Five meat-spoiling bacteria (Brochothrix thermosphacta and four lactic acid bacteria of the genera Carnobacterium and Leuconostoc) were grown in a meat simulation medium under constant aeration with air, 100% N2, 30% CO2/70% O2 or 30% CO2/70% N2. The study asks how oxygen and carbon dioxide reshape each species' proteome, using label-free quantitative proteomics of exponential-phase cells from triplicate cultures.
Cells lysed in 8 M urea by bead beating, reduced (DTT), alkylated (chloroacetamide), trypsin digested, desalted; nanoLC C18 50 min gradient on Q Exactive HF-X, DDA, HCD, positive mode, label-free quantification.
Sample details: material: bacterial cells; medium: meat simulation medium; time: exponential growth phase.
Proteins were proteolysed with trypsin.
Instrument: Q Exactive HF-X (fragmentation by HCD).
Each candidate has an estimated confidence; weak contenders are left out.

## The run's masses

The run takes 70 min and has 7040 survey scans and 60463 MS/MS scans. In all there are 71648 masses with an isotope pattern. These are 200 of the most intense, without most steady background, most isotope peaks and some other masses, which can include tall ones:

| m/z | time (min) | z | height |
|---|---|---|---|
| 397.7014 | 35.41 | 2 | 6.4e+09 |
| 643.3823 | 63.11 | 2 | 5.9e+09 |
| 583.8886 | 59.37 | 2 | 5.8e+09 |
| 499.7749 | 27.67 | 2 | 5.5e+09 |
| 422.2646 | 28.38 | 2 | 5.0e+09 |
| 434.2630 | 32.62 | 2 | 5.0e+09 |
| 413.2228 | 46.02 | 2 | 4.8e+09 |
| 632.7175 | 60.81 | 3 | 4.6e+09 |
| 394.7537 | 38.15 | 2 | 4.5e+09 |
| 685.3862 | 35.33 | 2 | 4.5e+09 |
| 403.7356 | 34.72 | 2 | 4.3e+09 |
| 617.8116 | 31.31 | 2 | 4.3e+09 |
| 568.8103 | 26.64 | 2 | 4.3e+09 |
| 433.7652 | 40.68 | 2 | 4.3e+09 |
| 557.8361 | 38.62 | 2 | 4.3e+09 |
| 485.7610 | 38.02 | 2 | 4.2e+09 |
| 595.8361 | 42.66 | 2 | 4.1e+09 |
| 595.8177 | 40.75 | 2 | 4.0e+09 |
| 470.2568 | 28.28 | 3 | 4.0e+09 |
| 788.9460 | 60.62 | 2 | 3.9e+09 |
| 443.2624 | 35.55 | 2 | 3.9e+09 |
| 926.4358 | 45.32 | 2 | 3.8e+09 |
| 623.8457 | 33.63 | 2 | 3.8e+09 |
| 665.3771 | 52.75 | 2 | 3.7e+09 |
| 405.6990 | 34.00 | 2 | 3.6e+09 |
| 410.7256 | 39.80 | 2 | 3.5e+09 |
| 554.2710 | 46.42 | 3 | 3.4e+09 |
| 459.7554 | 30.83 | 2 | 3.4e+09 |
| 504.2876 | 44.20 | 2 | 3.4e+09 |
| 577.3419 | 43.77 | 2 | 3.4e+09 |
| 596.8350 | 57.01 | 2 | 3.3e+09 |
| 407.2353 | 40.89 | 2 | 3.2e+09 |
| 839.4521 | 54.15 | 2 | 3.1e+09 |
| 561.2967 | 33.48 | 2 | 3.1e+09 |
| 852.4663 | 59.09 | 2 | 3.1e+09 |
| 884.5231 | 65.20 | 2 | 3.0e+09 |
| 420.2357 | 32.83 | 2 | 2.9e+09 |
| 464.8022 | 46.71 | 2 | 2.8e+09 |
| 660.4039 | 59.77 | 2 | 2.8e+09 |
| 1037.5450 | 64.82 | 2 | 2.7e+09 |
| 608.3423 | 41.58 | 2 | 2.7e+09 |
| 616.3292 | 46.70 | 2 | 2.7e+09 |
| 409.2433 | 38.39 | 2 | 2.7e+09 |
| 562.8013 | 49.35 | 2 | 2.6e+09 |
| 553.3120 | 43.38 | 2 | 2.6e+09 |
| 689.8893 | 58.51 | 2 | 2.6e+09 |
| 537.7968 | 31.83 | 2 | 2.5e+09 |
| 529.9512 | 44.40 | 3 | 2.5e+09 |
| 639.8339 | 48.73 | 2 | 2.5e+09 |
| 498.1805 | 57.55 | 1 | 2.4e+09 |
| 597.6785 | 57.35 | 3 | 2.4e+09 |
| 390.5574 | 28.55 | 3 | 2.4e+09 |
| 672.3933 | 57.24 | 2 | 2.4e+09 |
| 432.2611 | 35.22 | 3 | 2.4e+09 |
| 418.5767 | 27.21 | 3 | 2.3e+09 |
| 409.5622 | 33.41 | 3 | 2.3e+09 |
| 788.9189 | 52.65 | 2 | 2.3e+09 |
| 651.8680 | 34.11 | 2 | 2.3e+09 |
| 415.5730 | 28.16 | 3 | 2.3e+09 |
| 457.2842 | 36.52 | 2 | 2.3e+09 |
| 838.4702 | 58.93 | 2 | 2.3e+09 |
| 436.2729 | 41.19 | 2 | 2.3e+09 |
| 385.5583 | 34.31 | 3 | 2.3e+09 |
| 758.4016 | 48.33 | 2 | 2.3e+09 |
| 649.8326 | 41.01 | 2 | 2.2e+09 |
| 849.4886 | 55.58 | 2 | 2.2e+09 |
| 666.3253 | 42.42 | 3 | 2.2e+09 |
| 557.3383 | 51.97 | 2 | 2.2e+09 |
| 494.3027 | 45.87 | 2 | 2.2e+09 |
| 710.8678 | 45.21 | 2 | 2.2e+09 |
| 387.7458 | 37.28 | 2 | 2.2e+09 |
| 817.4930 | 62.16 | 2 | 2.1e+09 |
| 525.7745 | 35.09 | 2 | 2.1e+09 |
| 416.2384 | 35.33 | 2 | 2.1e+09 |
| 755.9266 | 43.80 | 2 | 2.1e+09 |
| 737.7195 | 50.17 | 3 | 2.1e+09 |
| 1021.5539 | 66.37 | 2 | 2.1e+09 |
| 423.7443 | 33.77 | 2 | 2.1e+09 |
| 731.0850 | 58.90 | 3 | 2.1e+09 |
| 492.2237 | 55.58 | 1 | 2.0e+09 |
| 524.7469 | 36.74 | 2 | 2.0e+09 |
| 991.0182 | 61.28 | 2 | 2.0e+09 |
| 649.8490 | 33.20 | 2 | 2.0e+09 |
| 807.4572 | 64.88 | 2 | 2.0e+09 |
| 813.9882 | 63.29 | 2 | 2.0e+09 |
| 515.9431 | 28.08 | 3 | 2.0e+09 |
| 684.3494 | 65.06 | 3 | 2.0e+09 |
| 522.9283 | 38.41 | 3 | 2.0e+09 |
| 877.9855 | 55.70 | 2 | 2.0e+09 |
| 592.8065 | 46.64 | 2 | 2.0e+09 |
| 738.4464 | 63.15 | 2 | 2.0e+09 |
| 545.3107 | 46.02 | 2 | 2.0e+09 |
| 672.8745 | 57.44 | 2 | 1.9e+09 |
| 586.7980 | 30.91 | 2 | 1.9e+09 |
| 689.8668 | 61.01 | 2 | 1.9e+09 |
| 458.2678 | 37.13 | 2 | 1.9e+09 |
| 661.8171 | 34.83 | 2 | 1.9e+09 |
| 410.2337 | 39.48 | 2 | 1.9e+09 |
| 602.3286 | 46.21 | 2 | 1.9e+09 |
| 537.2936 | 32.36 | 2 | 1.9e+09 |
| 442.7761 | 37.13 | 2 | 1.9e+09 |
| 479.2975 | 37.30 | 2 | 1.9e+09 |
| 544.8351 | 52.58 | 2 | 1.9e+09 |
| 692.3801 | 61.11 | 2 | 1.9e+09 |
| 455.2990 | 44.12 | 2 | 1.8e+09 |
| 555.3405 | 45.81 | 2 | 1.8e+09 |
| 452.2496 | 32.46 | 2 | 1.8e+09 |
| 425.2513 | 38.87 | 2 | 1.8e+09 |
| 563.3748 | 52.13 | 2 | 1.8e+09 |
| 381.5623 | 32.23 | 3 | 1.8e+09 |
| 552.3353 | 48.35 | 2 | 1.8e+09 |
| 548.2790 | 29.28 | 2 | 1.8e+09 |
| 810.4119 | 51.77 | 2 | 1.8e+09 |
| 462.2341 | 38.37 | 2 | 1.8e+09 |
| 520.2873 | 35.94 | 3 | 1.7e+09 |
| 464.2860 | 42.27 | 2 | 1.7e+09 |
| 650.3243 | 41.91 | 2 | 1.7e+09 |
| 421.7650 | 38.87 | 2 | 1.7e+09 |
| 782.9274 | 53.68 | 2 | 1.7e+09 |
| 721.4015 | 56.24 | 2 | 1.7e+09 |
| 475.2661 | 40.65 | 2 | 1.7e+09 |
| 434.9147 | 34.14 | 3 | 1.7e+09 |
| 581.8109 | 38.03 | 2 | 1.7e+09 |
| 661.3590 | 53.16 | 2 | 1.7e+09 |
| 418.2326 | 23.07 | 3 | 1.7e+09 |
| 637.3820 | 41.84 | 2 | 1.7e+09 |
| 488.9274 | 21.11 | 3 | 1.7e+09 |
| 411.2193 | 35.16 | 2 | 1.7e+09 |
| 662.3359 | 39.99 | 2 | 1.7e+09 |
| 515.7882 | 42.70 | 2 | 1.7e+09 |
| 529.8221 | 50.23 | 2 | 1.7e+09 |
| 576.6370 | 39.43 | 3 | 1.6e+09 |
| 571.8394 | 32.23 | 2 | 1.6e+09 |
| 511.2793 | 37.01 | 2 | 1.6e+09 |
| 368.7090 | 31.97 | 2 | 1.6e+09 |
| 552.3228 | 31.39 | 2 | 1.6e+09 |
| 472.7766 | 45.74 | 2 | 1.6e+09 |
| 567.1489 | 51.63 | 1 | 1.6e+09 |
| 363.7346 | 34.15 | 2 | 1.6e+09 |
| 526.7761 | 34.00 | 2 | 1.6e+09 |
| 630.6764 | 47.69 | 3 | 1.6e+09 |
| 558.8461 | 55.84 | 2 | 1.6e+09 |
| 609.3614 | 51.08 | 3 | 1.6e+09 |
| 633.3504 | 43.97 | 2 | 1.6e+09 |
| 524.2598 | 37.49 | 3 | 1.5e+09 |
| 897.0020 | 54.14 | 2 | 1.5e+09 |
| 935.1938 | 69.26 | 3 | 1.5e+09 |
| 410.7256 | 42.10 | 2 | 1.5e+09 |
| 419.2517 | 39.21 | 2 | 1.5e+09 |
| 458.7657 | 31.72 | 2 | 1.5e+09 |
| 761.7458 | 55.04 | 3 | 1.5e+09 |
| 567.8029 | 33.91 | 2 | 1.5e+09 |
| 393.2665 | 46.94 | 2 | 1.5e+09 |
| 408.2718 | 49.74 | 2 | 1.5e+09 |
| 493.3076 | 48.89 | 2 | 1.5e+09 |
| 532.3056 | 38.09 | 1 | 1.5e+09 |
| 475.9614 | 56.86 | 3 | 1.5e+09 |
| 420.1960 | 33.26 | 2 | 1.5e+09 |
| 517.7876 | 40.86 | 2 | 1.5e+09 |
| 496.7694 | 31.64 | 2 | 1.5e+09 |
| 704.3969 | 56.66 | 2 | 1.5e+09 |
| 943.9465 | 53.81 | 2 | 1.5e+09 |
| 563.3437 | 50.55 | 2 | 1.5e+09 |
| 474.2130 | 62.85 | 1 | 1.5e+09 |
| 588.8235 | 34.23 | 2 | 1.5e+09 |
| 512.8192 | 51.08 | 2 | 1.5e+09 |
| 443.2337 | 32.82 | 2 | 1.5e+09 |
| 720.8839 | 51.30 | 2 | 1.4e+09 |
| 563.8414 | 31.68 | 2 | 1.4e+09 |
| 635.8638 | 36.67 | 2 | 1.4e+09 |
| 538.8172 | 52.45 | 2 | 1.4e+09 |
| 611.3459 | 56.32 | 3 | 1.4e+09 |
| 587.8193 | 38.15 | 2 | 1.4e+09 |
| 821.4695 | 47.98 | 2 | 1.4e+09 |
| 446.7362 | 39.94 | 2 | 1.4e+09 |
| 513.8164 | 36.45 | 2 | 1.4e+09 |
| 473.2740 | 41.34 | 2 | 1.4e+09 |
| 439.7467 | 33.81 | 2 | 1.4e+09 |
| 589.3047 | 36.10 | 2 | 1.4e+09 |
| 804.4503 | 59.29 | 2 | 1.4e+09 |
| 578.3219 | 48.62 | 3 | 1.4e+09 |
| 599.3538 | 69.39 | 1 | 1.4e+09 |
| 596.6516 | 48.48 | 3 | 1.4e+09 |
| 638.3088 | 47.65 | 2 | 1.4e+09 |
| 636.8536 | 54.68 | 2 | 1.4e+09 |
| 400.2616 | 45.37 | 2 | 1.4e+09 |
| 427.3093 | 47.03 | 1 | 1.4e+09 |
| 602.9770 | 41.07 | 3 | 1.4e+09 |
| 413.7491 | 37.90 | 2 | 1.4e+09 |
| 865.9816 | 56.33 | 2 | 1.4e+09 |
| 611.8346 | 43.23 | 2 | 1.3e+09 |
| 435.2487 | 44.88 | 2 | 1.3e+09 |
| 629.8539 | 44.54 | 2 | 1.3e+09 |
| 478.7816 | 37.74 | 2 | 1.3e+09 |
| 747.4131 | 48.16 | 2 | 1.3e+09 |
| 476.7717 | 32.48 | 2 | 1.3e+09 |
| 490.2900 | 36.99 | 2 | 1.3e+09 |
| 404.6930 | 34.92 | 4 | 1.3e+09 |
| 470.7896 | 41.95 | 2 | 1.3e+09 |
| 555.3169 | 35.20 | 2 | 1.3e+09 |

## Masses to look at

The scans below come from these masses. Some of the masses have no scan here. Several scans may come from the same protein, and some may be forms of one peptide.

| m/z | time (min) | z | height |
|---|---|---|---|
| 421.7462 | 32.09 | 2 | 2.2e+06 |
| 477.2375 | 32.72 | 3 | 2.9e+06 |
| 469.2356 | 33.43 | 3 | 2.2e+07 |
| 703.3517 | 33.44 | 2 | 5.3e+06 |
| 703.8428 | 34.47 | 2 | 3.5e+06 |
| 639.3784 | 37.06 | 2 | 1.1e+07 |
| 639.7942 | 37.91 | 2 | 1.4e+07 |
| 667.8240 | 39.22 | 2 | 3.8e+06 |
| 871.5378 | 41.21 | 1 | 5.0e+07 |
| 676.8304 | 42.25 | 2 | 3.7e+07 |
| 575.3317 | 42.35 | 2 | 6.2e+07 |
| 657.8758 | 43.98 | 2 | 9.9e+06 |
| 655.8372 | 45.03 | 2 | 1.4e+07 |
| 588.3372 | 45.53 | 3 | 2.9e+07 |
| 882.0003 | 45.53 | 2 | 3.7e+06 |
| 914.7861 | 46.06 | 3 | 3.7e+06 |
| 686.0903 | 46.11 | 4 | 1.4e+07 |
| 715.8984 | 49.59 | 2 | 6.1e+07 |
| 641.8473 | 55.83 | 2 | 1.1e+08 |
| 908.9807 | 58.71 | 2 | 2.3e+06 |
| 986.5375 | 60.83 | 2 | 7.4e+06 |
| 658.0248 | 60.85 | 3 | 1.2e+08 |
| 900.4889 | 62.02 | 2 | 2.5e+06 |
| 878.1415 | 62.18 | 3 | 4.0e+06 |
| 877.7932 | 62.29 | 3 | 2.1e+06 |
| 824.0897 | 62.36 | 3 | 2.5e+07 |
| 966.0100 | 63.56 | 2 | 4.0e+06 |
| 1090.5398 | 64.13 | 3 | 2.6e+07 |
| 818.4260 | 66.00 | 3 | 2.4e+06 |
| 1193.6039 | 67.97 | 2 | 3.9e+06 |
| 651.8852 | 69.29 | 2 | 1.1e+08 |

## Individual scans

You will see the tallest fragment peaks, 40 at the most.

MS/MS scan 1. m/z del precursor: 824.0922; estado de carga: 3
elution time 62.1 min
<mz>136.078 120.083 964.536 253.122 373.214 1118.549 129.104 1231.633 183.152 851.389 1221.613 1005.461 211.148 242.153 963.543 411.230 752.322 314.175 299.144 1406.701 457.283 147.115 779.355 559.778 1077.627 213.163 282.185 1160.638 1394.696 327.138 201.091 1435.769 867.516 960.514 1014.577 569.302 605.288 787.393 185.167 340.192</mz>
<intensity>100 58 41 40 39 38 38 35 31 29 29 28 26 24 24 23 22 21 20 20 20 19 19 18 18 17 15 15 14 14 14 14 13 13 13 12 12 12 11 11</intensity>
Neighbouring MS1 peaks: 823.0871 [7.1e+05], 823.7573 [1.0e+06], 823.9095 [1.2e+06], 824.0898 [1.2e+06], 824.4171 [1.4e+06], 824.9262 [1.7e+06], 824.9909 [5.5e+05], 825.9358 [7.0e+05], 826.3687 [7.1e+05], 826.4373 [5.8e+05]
Hits:
* SLKQPIEAFFENTLVM[Oxidation]VDDEK via the M+1 peak (fairly high)
From: Glycine--tRNA ligase beta subunit (glyS, A0A1D2LCX4)
Identified fragments:
ion	m/z
y_1	147.115
y_5	605.288
y_6	752.322
y_7	851.389
b_4	457.283
b_8	867.516
b_9	1014.577
y_1-H2O	129.104
y_7-CH4SO	787.393
imm F	120.083

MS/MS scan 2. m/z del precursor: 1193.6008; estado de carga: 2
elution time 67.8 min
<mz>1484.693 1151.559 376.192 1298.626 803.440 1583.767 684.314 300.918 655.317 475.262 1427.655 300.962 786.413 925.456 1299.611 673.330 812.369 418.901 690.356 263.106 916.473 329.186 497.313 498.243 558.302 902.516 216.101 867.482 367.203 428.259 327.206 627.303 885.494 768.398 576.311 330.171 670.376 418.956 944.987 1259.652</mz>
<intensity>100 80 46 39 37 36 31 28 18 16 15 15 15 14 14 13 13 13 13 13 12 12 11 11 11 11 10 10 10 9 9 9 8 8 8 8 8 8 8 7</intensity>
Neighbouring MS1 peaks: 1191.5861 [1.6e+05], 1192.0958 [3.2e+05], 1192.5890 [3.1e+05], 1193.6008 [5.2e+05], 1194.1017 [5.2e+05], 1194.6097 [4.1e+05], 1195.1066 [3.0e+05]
Hits:
* FDLVTNLVGEFPELQGEMGYK (high)
From: Glycine--tRNA ligase beta subunit (glyS, A0A1D2LCX4)
Identified fragments:
ion	m/z
y_3	367.203
y_4	498.243
y_6	684.314
y_7	812.369
y_8	925.456
y_10	1151.559
y_11	1298.626
y_12	1427.655
y_13	1484.693
y_14	1583.767
b_2	263.106
b_3	376.192
b_4	475.262
b_5	576.311
b_6	690.356
b_7	803.440
b_8	902.516
b_5-H2O	558.302
b_6-NH3	673.330
b_7-NH3	786.413
b_8-NH3	885.494
internal TN	216.101
internal NLV	327.206
internal TNL	329.186
internal LVTN	428.259

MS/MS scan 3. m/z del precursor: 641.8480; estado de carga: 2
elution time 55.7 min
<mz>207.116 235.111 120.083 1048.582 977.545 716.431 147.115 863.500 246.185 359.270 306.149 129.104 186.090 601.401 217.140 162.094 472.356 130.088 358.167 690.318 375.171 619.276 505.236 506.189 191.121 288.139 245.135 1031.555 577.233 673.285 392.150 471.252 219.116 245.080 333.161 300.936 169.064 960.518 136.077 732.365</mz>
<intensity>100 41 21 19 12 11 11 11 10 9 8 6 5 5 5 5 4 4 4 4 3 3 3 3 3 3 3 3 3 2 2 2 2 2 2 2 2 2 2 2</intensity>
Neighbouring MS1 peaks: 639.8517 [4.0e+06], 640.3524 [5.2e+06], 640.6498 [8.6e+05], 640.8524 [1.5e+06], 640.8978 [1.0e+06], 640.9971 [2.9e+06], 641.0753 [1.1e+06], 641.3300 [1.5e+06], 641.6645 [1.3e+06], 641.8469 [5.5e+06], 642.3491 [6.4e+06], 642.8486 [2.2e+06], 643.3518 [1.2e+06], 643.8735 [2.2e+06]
Hits:
* SFANFDEIIVK (high)
From: Glycine--tRNA ligase beta subunit (glyS, A0A1D2LCX4)
Identified fragments:
ion	m/z
y_1	147.115
y_2	246.185
y_3	359.270
y_4	472.356
y_5	601.401
y_6	716.431
y_7	863.500
y_8	977.545
y_9	1048.582
b_2	235.111
b_3	306.149
y_1-H2O	129.104
y_1-NH3	130.088
y_8-NH3	960.518
y_9-NH3	1031.555
b_3-H2O	288.139
a_2	207.116
internal AN	186.090
internal FA-CO	191.121
internal FA	219.116
internal DE	245.080
internal FAN	333.161
internal DEI	358.167
internal FDE	392.150
internal DEII	471.252
internal FDEI	505.236
imm F	120.083

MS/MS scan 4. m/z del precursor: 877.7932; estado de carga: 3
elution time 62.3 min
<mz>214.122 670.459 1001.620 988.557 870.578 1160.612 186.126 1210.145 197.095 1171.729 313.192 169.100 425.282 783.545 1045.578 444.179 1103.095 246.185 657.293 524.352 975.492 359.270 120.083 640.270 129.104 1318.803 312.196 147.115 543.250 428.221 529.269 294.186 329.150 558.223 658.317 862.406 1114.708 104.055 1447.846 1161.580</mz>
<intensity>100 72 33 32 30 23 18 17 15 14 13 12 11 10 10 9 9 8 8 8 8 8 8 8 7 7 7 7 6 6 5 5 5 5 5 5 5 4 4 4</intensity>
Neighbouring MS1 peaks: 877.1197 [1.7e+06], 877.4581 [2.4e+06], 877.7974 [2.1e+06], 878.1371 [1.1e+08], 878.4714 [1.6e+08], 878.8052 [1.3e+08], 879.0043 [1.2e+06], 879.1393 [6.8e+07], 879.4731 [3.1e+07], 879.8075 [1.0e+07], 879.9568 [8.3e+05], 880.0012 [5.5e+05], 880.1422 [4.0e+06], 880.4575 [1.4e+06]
Hits:
* VNVDDN[Ammonia-loss]P[Oxidation]DTSKEFGIMSIPTLLVK (low)
From: Thioredoxin (trxA, A0A1D2K295), if the peptide is right
Identified fragments:
ion	m/z
y_1	147.115
y_2	246.185
y_3	359.270
y_6	670.459
y_7	783.545
y_8	870.578
y_9	1001.620
y_10	1114.708
y_11	1171.729
y_12	1318.803
y_13	1447.846
b_2	214.122
b_3	313.192
b_4	428.221
b_5	543.250
b_6	640.270
b_12++	657.293
y_1-H2O	129.104
b_2-NH3	197.095
a_2	186.126
internal IPT-H2O	294.186
internal IPT	312.196
internal NVD	329.150
internal IPTL	425.282
internal NVDD	444.179
internal PTLLV	524.352
imm M	104.055
imm F	120.083

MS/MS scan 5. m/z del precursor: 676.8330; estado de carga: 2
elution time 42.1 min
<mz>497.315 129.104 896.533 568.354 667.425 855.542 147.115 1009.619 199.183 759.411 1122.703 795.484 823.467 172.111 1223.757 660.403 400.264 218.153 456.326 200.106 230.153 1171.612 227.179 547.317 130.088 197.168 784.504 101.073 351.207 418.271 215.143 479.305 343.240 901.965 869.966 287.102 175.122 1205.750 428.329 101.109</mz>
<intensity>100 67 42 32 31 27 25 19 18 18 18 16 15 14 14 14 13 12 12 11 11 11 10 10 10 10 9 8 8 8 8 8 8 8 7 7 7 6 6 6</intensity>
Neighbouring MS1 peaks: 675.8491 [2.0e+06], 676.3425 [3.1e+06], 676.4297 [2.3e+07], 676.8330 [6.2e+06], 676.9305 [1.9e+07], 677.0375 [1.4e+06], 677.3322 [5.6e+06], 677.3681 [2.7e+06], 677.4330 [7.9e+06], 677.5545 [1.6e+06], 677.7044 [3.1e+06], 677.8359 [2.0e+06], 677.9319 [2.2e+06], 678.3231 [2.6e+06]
Hits:
* N[Deamidated]GNDQYLETVAK (medium)
* NGN[Deamidated]DQYLETVAK (very low)
From: Glycine--tRNA ligase beta subunit (glyS, A0A1D2LCX4)
Identified fragments for the first candidate:
ion	m/z
y_1	147.115
y_2	218.153
y_4	418.271
y_5	547.317
y_6	660.403
y_7	823.467
b_3	287.102
y_1-H2O	129.104
y_1-NH3	130.088
y_4-H2O	400.264
imm Q	101.073
imm K	101.109

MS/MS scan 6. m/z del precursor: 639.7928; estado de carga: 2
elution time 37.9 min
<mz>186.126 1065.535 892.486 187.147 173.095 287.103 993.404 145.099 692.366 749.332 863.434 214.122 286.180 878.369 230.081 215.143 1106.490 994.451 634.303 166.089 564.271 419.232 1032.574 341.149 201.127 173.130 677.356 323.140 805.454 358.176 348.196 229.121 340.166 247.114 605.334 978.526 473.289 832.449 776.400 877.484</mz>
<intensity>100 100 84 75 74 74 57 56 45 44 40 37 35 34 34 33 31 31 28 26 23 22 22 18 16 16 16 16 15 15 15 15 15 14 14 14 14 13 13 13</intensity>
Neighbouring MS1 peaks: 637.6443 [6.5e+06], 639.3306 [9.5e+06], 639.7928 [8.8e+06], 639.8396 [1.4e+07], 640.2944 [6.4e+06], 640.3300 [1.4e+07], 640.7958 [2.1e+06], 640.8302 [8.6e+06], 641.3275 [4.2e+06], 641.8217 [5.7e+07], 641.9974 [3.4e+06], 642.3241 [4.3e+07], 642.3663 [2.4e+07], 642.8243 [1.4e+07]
Hits:
* TALDEN[Deamidated]GEWSR (high)
From: Glycine--tRNA ligase beta subunit (glyS, A0A1D2LCX4)
Identified fragments:
ion	m/z
y_5	634.303
y_6	749.332
y_7	878.369
y_8	993.404
y_9	1106.490
b_2	173.095
b_3	286.180
a_2	145.099

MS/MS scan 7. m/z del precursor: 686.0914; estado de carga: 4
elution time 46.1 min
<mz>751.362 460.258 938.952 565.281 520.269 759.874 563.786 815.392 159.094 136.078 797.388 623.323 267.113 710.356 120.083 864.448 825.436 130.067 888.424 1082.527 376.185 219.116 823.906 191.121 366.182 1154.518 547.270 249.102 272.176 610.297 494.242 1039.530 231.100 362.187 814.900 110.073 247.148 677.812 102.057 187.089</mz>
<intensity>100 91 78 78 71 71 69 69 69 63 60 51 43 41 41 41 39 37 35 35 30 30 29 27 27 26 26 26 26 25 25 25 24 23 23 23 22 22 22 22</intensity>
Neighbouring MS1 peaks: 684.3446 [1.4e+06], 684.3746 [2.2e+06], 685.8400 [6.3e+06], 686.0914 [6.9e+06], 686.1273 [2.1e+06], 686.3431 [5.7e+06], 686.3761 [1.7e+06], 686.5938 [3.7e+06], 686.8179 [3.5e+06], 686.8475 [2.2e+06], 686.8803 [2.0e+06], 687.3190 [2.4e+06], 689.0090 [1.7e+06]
Hits:
* EHVQAWLTEQGLEHGEVSSYSTPR via the M+1 peak (high)
From: Glycine--tRNA ligase beta subunit (glyS, A0A1D2LCX4)
Identified fragments:
ion	m/z
y_2	272.176
y_4	460.258
y_5	623.323
y_6	710.356
y_7	797.388
y_10	1082.527
y_11++	610.297
y_14++	759.874
y_15++	823.906
y_16++	888.424
y_17++	938.952
b_2	267.113
b_3	366.182
b_4	494.242
b_5	565.281
b_6	751.362
b_6++	376.185
b_7	864.448
y_15-H2O++	814.900
y_15-NH3++	815.392
b_2-H2O	249.102
b_5-H2O	547.270
a_1	102.057
internal TE	231.100
imm H	110.073
imm Y	136.078
imm W	159.094

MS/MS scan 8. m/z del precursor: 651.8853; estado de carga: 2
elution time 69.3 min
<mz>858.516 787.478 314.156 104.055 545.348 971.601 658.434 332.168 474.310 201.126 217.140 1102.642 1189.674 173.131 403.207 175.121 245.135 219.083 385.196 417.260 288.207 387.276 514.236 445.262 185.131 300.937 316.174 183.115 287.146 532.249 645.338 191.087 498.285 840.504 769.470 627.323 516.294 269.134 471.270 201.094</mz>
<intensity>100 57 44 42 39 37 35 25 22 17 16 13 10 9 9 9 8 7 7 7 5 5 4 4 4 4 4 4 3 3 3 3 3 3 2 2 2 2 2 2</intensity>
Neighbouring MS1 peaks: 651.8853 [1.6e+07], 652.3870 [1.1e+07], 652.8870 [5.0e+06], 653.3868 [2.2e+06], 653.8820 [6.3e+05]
Hits:
* LSMLAELASVLR (high)
From: Glycine--tRNA ligase beta subunit (glyS, A0A1D2LCX4)
Identified fragments:
ion	m/z
y_1	175.121
y_2	288.207
y_3	387.276
y_4	474.310
y_5	545.348
y_6	658.434
y_7	787.478
y_8	858.516
y_9	971.601
y_10	1102.642
y_11	1189.674
b_2	201.126
b_3	332.168
b_5	516.294
b_6	645.338
y_7-H2O	769.470
y_8-H2O	840.504
b_2-H2O	183.115
b_3-H2O	314.156
b_5-H2O	498.285
b_6-H2O	627.323
a_2	173.131
internal LA	185.131
internal SM-CO	191.087
internal ML-CO	217.140
internal SM	219.083
internal ML	245.135
internal MLA	316.174
internal SMLA	403.207
imm M	104.055

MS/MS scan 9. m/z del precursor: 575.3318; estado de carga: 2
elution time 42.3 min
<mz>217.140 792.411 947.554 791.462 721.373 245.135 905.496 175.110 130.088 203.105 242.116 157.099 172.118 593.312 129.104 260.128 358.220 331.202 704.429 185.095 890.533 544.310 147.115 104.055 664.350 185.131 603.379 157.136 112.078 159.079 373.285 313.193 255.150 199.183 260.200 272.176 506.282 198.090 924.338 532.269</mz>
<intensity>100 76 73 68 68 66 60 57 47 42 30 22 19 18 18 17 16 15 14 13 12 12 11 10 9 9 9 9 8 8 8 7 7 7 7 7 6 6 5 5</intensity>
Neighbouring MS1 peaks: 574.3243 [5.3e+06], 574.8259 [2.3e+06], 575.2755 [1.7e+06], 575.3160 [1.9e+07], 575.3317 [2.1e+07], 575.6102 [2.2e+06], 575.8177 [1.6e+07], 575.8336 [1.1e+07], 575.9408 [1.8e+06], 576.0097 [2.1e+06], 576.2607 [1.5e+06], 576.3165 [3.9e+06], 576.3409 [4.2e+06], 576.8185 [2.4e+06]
Hits:
* TTGVSTTELLK (high)
From: Glycine--tRNA ligase beta subunit (glyS, A0A1D2LCX4)
Identified fragments:
ion	m/z
y_1	147.115
y_2	260.200
y_3	373.285
y_5	603.379
y_6	704.429
y_7	791.462
y_8	890.533
y_9	947.554
b_2	203.105
b_3	260.128
y_1-H2O	129.104
y_1-NH3	130.088
b_2-H2O	185.095
b_3-H2O	242.116
a_2	175.110
internal GV	157.099
internal TG	159.079
Probable second peptide in the scan: MIIAGASAYPR, charge 2, m/z 575.32; its peaks: b_2 245.135, y_2 272.176, b_3 358.220, y_4 506.282, y_5 593.312, y_6 664.350, y_7 721.373, y_8 792.411, y_9 905.496

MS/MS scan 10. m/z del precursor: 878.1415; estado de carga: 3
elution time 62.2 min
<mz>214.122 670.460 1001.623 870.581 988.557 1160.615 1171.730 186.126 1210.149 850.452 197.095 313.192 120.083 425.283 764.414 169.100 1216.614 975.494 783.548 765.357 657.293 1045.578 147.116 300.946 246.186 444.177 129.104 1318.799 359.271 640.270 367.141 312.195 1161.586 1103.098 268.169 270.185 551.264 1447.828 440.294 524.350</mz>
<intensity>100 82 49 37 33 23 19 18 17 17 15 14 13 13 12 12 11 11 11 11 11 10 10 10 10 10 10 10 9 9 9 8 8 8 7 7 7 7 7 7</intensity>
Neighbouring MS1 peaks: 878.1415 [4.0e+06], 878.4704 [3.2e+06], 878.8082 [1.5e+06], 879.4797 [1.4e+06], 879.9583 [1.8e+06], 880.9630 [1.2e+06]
Hits:
* VNVDDNPDTSKEFGIMSIPTLLVK (fairly high)
From: Thioredoxin (trxA, A0A1D2K295)
Identified fragments:
ion	m/z
y_1	147.116
y_2	246.186
y_3	359.271
y_6	670.460
y_7	783.548
y_8	870.581
y_9	1001.623
y_11	1171.730
y_12	1318.799
y_18++	988.557
y_19++	1045.578
y_20++	1103.098
y_21++	1160.615
y_22++	1210.149
b_2	214.122
b_3	313.192
b_6	657.293
y_1-H2O	129.104
b_2-NH3	197.095
b_6-NH3	640.270
a_2	186.126
internal IPT	312.195
internal IPTL	425.283
internal NVDD	444.177
internal PTLLV	524.350
imm F	120.083

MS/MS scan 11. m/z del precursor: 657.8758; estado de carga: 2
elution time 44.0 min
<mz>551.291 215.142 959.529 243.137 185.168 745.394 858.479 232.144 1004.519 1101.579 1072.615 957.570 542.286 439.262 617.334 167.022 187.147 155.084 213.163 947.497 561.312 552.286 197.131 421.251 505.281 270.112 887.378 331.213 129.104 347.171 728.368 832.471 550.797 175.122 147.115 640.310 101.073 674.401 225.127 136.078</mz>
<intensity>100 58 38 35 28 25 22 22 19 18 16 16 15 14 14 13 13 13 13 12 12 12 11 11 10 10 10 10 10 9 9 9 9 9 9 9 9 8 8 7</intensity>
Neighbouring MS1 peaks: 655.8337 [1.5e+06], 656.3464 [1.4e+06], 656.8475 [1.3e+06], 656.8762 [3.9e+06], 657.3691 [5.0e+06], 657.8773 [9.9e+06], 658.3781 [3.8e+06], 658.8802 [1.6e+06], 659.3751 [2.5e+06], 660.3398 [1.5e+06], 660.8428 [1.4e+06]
Hits:
* EIITLQENAGVK (high)
From: Glycine--tRNA ligase beta subunit (glyS, A0A1D2LCX4)
Identified fragments:
ion	m/z
y_1	147.115
y_6	617.334
y_7	745.394
y_8	858.479
y_9	959.529
y_10	1072.615
b_2	243.137
y_1-H2O	129.104
y_7-NH3	728.368
b_2-H2O	225.127
b_4-H2O	439.262
a_2	215.142
imm Q	101.073

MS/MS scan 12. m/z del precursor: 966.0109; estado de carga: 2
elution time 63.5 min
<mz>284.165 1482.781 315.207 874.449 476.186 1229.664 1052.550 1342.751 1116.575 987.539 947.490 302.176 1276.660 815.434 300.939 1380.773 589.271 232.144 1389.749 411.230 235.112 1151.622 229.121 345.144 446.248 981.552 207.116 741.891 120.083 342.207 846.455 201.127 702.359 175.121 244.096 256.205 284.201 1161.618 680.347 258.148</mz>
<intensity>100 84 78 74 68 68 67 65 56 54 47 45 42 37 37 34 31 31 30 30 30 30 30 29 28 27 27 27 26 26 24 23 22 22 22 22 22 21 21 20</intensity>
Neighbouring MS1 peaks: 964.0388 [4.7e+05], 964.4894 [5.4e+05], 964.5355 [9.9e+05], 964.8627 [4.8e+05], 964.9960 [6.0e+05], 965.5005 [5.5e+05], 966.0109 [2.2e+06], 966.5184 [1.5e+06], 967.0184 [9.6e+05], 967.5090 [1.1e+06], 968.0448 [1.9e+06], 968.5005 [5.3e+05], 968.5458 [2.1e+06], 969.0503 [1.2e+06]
Hits:
* MTQDILLEIGLEEMPAK (fairly high)
From: Glycine--tRNA ligase beta subunit (glyS, A0A1D2LCX4)
Identified fragments:
ion	m/z
y_3	315.207
y_4	446.248
y_8	874.449
y_9	987.539
y_10	1116.575
y_11	1229.664
y_12	1342.751
b_4	476.186
b_5	589.271
b_6	702.359
b_7	815.434
y_2-NH3	201.127
internal IGL	284.201
internal DIL	342.207
internal TQD	345.144
Probable second peptide in the scan: STIFPSFVGTTIAVYDGR, charge 2, m/z 966.02; its peaks: y_1 175.121, y_2 232.144, b_3 302.176, y_6 680.347, y_10 1052.550, y_11 1151.622, y_14 1482.781

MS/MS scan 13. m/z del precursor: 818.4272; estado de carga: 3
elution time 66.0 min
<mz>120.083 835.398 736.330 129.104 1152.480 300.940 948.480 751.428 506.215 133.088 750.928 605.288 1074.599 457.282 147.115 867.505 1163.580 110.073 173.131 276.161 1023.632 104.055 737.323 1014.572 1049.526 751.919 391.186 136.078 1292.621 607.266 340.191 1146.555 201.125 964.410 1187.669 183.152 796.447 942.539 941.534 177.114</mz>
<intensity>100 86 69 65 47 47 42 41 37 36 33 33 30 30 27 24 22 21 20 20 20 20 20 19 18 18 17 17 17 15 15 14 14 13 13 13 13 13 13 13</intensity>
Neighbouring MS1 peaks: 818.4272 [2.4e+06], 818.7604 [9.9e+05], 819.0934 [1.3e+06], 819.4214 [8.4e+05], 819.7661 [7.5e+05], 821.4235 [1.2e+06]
Hits:
* SLKQPIEAFFENTLVMVDDEK (high)
From: Glycine--tRNA ligase beta subunit (glyS, A0A1D2LCX4)
Identified fragments:
ion	m/z
y_1	147.115
y_2	276.161
y_3	391.186
y_4	506.215
y_5	605.288
y_6	736.330
y_7	835.398
y_8	948.480
y_9	1049.526
y_10	1163.580
y_11	1292.621
b_2	201.125
b_4	457.282
b_8	867.505
b_9	1014.572
y_1-H2O	129.104
y_10-NH3	1146.555
a_2	173.131
internal PIE	340.191
imm M	104.055
imm F	120.083

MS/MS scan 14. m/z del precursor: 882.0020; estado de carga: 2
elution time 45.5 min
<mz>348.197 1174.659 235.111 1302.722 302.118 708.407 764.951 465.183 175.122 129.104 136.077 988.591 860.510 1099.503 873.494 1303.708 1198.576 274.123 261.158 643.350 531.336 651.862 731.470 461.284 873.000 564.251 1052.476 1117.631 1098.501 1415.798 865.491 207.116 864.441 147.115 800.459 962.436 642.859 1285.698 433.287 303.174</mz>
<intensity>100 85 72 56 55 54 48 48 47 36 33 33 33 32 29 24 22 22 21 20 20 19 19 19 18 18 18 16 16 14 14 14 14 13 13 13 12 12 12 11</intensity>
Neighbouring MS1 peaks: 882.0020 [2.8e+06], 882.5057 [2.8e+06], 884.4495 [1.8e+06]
Hits:
* YALLQGEKETVATAIR (high)
From: Glycine--tRNA ligase beta subunit (glyS, A0A1D2LCX4)
Identified fragments:
ion	m/z
y_1	175.122
y_5	531.336
y_9	988.591
y_10	1117.631
y_11	1174.659
y_12	1302.722
y_12++	651.862
y_13	1415.798
y_13++	708.407
y_14++	764.951
y_15++	800.459
b_2	235.111
b_3	348.197
b_4	461.284
b_12	1303.708
y_12-H2O++	642.859
b_12-H2O	1285.698
b_12-H2O++	643.350
a_2	207.116
a_4	433.287
parent-H2O++	873.000
parent-NH3++	873.494
imm Y	136.077

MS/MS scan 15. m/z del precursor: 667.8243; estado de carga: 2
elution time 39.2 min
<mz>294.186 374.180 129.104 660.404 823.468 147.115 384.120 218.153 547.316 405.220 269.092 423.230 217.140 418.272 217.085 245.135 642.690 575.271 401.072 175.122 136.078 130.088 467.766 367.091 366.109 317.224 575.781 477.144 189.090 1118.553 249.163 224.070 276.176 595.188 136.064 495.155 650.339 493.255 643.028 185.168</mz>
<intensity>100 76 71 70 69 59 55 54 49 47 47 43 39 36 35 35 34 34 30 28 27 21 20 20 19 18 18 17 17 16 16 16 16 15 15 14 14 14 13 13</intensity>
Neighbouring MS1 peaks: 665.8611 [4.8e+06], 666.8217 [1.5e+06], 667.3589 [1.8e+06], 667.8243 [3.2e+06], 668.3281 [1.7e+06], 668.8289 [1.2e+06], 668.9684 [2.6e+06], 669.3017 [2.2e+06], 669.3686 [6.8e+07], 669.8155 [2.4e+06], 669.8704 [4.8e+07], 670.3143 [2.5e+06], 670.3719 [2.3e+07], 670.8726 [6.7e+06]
Hits:
* N[Ammonia-loss]GNDQYLETVAK (very low)
* NGN[Ammonia-loss]DQYLETVAK (very low)
From: Glycine--tRNA ligase beta subunit (glyS, A0A1D2LCX4), if the peptide is right
Identified fragments for the first candidate:
ion	m/z
y_1	147.115
y_2	218.153
y_3	317.224
y_4	418.272
y_5	547.316
y_6	660.404
y_7	823.468
b_3	269.092
b_4	384.120
y_1-H2O	129.104
y_1-NH3	130.088
b_4-H2O	366.109
b_4-NH3	367.091
b_5-NH3	495.155
internal QYL	405.220
imm Y	136.078

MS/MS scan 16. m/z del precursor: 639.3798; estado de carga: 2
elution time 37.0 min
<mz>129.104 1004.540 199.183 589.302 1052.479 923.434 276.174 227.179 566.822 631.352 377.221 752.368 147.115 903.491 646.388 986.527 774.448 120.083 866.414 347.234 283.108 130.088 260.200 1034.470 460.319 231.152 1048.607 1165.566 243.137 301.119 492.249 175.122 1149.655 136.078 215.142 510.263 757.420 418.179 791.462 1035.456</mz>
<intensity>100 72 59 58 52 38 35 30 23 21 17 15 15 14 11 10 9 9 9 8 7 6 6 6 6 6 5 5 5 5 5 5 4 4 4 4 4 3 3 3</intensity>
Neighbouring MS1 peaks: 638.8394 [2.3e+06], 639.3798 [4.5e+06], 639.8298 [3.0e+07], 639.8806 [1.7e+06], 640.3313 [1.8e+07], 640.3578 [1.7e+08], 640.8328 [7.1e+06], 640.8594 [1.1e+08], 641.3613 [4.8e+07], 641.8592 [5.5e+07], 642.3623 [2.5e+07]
Compared with scan 9, this peptide measures about 128.10 Da heavier. Recurring here: scan 9's y_1, y_2 and y_7.
Hits:
* KTTGVSTTELLK (fairly high)
From: Glycine--tRNA ligase beta subunit (glyS, A0A1D2LCX4)
Identified fragments:
ion	m/z
y_1	147.115
y_2	260.200
y_7	791.462
y_10	1048.607
y_11	1149.655
y_1-H2O	129.104
y_1-NH3	130.088
y_11-NH3++	566.822
Probable second peptide in the scan: LLEGNYPDTTR, charge 2, m/z 639.83; its peaks: y_1 175.122, b_2 227.179, y_3 377.221, y_4 492.249, y_5 589.302, y_6 752.368, y_7 866.414, y_8 923.434, y_9 1052.479, y_10 1165.566

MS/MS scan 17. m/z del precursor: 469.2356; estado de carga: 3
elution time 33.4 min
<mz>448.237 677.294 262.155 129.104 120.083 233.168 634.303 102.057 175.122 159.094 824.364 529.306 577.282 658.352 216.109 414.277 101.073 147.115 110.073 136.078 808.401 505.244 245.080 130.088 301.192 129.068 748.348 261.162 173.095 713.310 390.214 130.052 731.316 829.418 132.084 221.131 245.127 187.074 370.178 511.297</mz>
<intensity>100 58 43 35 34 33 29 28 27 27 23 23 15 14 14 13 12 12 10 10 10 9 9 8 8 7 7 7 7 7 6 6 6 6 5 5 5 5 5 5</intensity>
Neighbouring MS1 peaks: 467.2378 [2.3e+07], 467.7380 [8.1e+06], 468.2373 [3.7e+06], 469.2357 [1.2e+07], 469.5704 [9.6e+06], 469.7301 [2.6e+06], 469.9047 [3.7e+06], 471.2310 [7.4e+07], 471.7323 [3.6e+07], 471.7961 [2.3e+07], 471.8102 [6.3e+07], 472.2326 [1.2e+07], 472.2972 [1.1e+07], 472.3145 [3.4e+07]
Hits:
* KTALDENGEWSR (high)
From: Glycine--tRNA ligase beta subunit (glyS, A0A1D2LCX4)
Identified fragments:
ion	m/z
y_1	175.122
y_2	262.155
y_3	448.237
y_4	577.282
y_5	634.303
y_6	748.348
b_3	301.192
b_4	414.277
b_5	529.306
b_6	658.352
b_8	829.418
y_2-NH3	245.127
y_3-NH3++	216.109
y_6-NH3	731.316
b_5-H2O	511.297
internal TA	173.095
internal GE	187.074
internal DE	245.080
imm E	102.057
imm W	159.094

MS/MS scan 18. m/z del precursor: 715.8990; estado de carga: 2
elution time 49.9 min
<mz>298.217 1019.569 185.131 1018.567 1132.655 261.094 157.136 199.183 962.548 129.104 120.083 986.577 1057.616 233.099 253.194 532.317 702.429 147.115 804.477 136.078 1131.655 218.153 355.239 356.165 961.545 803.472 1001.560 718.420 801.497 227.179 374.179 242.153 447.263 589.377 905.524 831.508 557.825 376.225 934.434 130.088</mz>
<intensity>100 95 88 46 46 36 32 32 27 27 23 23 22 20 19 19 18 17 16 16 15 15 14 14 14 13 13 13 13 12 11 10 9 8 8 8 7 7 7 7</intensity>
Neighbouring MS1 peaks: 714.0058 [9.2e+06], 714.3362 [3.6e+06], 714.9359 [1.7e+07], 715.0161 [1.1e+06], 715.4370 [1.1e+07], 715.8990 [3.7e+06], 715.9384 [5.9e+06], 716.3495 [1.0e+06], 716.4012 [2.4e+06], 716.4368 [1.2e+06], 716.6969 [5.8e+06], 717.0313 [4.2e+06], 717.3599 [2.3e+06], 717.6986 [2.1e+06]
Hits:
* EMIAGQVAALATQK (high)
From: Glycine--tRNA ligase beta subunit (glyS, A0A1D2LCX4)
Identified fragments:
ion	m/z
y_1	147.115
y_3	376.225
y_4	447.263
y_7	702.429
y_8	801.497
y_10	986.577
y_11	1057.616
b_2	261.094
b_3	374.179
y_1-H2O	129.104
y_1-NH3	130.088
b_3-H2O	356.165
a_2	233.099
Probable second peptide in the scan: ALIIGGTGTIGSAVAK, charge 2, m/z 714.94; its peaks: b_2 185.131, y_2 218.153, b_3 298.217, y_6 532.317, y_9 803.472, y_11 961.545, y_12 1018.567, y_13 1131.655

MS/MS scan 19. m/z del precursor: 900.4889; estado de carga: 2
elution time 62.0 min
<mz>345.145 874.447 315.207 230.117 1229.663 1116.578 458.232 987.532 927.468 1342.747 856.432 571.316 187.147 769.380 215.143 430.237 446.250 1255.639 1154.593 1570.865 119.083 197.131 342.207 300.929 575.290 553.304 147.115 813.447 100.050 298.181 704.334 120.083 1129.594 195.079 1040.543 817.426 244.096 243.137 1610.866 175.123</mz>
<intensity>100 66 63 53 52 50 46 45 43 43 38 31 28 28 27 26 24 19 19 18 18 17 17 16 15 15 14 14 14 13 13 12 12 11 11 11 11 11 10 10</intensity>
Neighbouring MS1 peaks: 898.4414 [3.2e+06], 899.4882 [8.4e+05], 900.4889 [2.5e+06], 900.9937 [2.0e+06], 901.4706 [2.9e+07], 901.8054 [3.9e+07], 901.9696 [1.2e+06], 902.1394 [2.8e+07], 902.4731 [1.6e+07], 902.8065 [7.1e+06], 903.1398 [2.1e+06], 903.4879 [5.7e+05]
Compared with scan 12, this peptide measures about 131.04 Da lighter. Recurring here: that scan's y_3, y_4, y_8, y_9, y_10, y_11 and y_12. Moved by the same mass: scan 12's b_4 to 345.145 (b_3 here), b_5 to 458.232 (b_4 here), b_6 to 571.316 (b_5 here).
Hits:
* TQDILLEIGLEEMPAK (high)
From: Glycine--tRNA ligase beta subunit (glyS, A0A1D2LCX4)
Identified fragments:
ion	m/z
y_1	147.115
y_3	315.207
y_4	446.250
y_5	575.290
y_6	704.334
y_7	817.426
y_8	874.447
y_9	987.532
y_10	1116.578
y_11	1229.663
y_12	1342.747
y_14	1570.865
b_2	230.117
b_3	345.145
b_4	458.232
b_5	571.316
b_7	813.447
y_3-NH3	298.181
y_8-H2O	856.432
b_5-H2O	553.304
a_4	430.237
internal LE-CO	215.143
internal LE	243.137
internal QD	244.096
internal DIL	342.207

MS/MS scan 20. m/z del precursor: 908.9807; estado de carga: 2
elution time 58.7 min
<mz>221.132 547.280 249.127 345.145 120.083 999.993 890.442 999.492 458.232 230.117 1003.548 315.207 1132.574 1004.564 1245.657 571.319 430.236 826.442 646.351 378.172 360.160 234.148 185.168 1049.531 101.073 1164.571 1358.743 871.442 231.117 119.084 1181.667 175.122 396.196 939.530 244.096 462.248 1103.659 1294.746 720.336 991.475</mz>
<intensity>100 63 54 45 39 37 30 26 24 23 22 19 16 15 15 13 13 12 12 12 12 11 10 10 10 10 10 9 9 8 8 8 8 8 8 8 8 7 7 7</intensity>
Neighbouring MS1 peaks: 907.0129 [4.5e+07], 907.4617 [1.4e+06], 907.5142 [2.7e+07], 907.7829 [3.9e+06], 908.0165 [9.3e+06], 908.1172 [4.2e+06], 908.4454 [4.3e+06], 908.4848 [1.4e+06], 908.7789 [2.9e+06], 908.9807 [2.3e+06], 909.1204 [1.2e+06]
Hits:
* TQDILLEIGLEEM[Oxidation]PAK via the M+1 peak (fairly high)
From: Glycine--tRNA ligase beta subunit (glyS, A0A1D2LCX4)
Identified fragments:
ion	m/z
y_3	315.207
y_4	462.248
y_6	720.336
y_8	890.442
y_10	1132.574
y_11	1245.657
y_12	1358.743
b_2	230.117
b_3	345.145
b_4	458.232
b_5	571.319
y_8-CH4SO	826.442
y_9-CH4SO	939.530
y_11-CH4SO	1181.667
y_12-CH4SO	1294.746
a_4	430.236
imm Q	101.073

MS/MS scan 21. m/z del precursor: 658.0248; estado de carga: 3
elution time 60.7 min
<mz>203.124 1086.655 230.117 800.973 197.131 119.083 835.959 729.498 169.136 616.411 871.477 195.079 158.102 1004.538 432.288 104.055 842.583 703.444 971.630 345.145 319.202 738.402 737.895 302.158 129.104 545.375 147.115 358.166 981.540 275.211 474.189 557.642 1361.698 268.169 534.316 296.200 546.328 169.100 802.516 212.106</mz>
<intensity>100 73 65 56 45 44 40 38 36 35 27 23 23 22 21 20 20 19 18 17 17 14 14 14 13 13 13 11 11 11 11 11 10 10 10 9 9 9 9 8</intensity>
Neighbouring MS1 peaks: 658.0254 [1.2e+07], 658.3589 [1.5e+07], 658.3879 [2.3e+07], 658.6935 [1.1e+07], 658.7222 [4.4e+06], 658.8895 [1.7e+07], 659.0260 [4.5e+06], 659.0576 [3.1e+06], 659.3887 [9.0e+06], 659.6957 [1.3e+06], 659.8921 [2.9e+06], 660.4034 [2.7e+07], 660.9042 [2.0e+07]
Hits:
* MVAPVLDEISEELGDKVK (fairly high)
From: Thioredoxin (trxA, A0A1D2K295)
Identified fragments:
ion	m/z
y_1	147.115
y_5	546.328
y_9	1004.538
y_12	1361.698
y_13++	737.895
y_15++	835.959
y_15+++	557.642
y_16++	871.477
b_3	302.158
y_1-H2O	129.104
a_2	203.124
internal VAP	268.169
internal LDE	358.166
imm M	104.055
y_13++ 13C	738.402
Probable second peptide in the scan: TQDELLAILTAK, charge 2, m/z 658.39; its peaks: b_2 230.117, y_3 319.202, b_3 345.145, y_4 432.288, b_4 474.189, y_5 545.375, y_6 616.411, y_7 729.498, y_8 842.583, y_9 971.630, y_10 1086.655

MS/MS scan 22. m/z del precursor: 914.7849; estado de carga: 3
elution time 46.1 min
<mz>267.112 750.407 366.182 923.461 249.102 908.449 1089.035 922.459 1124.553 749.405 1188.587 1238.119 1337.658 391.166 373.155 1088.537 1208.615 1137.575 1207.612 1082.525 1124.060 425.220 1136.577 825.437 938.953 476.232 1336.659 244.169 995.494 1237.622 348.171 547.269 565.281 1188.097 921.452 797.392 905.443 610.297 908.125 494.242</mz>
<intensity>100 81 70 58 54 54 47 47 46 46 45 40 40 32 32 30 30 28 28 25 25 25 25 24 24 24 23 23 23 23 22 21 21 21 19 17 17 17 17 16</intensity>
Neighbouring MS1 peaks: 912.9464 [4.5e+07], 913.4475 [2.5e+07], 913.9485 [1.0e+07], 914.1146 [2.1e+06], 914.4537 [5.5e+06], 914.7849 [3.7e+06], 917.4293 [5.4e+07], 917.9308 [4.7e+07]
Hits:
* EHVQAWLTEQGLEHGEVSSYSTPR via the M+2 peak (fairly high)
From: Glycine--tRNA ligase beta subunit (glyS, A0A1D2LCX4)
Identified fragments:
ion	m/z
y_7	797.392
y_10	1082.525
y_11++	610.297
y_17++	938.953
y_18++	995.494
y_19++	1088.537
y_20++	1124.060
y_21++	1188.097
y_22++	1237.622
b_2	267.112
b_3	366.182
b_4	494.242
b_5	565.281
b_2-H2O	249.102
b_3-H2O	348.171
b_4-H2O	476.232
b_5-H2O	547.269
parent-H2O+++	908.125
parent-NH3+++	908.449
y_19++ 13C	1089.035
y_20++ 13C	1124.553
y_22++ 13C	1238.119

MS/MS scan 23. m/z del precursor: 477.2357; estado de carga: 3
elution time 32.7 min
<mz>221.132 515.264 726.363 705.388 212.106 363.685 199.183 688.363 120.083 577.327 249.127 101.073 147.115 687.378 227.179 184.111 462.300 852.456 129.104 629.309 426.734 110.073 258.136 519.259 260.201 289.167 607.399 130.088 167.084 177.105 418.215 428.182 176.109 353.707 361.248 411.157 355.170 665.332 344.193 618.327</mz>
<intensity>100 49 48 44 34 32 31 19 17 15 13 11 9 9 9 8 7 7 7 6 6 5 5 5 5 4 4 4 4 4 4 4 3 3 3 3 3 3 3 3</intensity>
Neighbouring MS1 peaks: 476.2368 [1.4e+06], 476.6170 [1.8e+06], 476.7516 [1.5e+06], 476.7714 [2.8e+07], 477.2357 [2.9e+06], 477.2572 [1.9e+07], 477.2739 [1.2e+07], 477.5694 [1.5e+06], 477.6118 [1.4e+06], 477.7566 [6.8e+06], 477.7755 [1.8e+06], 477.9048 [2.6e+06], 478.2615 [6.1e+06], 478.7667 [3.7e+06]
Hits:
* HDIVEAM[Oxidation]VGGETR (medium)
From: Glycine--tRNA ligase beta subunit (glyS, A0A1D2LCX4), if the peptide is right
Identified fragments:
ion	m/z
y_5	519.259
y_6	618.327
b_6	665.332
imm H	110.073

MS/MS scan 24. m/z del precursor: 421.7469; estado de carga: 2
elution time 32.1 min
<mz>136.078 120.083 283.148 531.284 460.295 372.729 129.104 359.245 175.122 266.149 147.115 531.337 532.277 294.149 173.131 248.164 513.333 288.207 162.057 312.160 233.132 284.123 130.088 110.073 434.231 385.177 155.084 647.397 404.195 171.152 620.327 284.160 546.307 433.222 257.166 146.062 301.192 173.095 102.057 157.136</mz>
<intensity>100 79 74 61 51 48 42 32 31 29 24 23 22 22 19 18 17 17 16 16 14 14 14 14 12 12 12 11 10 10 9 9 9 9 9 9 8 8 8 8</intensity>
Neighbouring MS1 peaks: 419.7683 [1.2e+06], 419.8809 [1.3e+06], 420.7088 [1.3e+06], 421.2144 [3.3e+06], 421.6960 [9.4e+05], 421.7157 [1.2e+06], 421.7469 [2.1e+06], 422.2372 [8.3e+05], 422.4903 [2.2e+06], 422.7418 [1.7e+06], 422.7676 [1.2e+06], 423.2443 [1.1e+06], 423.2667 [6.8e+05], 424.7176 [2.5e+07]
Hits:
* ET[Dehydrated]VATAIR (low)
* E[Dehydrated]TVATAIR (very low)
From: Glycine--tRNA ligase beta subunit (glyS, A0A1D2LCX4)
Identified fragments for the first candidate:
ion	m/z
y_1	175.122
y_2	288.207
y_3	359.245
y_4	460.295
y_5	531.337
b_3	312.160
y_5-H2O++	257.166
b_3-H2O	294.149
a_1	102.057

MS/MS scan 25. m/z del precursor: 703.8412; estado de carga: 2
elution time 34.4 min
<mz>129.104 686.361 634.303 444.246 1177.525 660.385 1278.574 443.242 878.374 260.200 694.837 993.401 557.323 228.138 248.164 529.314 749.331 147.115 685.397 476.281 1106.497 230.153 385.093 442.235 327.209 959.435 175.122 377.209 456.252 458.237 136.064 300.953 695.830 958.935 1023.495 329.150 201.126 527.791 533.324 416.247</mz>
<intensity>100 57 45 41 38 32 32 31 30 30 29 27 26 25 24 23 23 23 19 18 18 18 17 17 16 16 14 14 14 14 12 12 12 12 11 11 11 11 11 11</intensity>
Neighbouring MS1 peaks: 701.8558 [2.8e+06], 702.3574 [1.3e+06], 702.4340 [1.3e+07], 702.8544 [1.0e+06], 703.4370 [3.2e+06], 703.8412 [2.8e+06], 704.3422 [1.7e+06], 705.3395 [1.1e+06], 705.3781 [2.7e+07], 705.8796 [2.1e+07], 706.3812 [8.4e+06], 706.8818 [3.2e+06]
Against scan 17, the neutral mass is about 0.98 Da heavier. Shared peaks include scan 17's y_1 and y_5. Moved by the same mass: that scan's y_6 to 749.331.
Hits:
* KTALDEN[Deamidated]GEWSR (high)
From: Glycine--tRNA ligase beta subunit (glyS, A0A1D2LCX4)
Identified fragments:
ion	m/z
y_1	175.122
y_5	634.303
y_6	749.331
y_7	878.374
y_8	993.401
y_9	1106.497
y_10	1177.525
y_11	1278.574
b_2	230.153
b_9	959.435
parent-H2O++	694.837

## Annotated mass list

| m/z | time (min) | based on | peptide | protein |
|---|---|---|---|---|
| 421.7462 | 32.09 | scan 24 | ET[Dehydrated]VATAIR (site uncertain) | glyS |
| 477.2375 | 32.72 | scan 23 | HDIVEAM[Oxidation]VGGETR (uncertain) | glyS, if the peptide is right |
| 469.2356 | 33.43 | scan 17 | KTALDENGEWSR | glyS |
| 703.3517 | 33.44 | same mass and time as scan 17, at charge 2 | KTALDENGEWSR | glyS |
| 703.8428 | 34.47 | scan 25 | KTALDEN[Deamidated]GEWSR | glyS |
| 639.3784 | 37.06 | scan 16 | KTTGVSTTELLK | glyS |
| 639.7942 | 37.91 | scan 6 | TALDEN[Deamidated]GEWSR | glyS |
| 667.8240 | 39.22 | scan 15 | N[Ammonia-loss]GNDQYLETVAK (only a guess) | glyS, if the peptide is right |
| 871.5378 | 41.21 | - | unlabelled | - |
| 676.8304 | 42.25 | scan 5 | N[Deamidated]GNDQYLETVAK (site uncertain) | glyS |
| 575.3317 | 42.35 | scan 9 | TTGVSTTELLK | glyS |
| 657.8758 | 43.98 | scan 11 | EIITLQENAGVK | glyS |
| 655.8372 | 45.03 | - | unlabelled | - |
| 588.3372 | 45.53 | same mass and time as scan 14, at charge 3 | YALLQGEKETVATAIR | glyS |
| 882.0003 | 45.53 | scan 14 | YALLQGEKETVATAIR | glyS |
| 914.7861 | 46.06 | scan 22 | EHVQAWLTEQGLEHGEVSSYSTPR via the M+2 peak | glyS |
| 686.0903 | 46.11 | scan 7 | EHVQAWLTEQGLEHGEVSSYSTPR via the M+1 peak | glyS |
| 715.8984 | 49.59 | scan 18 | EMIAGQVAALATQK | glyS |
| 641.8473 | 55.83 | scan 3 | SFANFDEIIVK | glyS |
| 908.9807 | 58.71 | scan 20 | TQDILLEIGLEEM[Oxidation]PAK via the M+1 peak | glyS |
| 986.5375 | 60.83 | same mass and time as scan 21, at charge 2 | MVAPVLDEISEELGDKVK | trxA |
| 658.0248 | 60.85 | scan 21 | MVAPVLDEISEELGDKVK | trxA |
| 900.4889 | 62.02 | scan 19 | TQDILLEIGLEEMPAK | glyS |
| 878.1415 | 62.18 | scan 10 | VNVDDNPDTSKEFGIMSIPTLLVK | trxA |
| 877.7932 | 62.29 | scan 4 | VNVDDN[Ammonia-loss]P[Oxidation]DTSKEFGIMSIPTLLVK (only a guess) | trxA, if the peptide is right |
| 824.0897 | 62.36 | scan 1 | SLKQPIEAFFENTLVM[Oxidation]VDDEK via the M+1 peak | glyS |
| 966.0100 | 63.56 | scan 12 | MTQDILLEIGLEEMPAK | glyS |
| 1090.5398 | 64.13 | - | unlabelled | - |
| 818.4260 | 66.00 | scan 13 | SLKQPIEAFFENTLVMVDDEK | glyS |
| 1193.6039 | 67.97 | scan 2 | FDLVTNLVGEFPELQGEMGYK | glyS |
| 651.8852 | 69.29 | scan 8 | LSMLAELASVLR | glyS |

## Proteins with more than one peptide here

- Scans 1, 2, 3, 5, 6, 7, 8, 9, 11, 12, 13, 14, 16, 17, 18, 19, 20, 22, 24 and 25: 16 peptides of Glycine--tRNA ligase beta subunit (glyS, A0A1D2LCX4). These scans cover residues 1-17, 28-51, 77-88, 120-131, 220-233, 302-313, 394-430, 505-516, 640-660 and 666-688 of its 688 residues. Scans 15 and 23 may belong here too.
- Scans 10 and 21: 2 peptides of Thioredoxin (trxA, A0A1D2K295). These scans cover residues 35-52 and 56-79 of its 105 residues. Scan 4 may belong here too.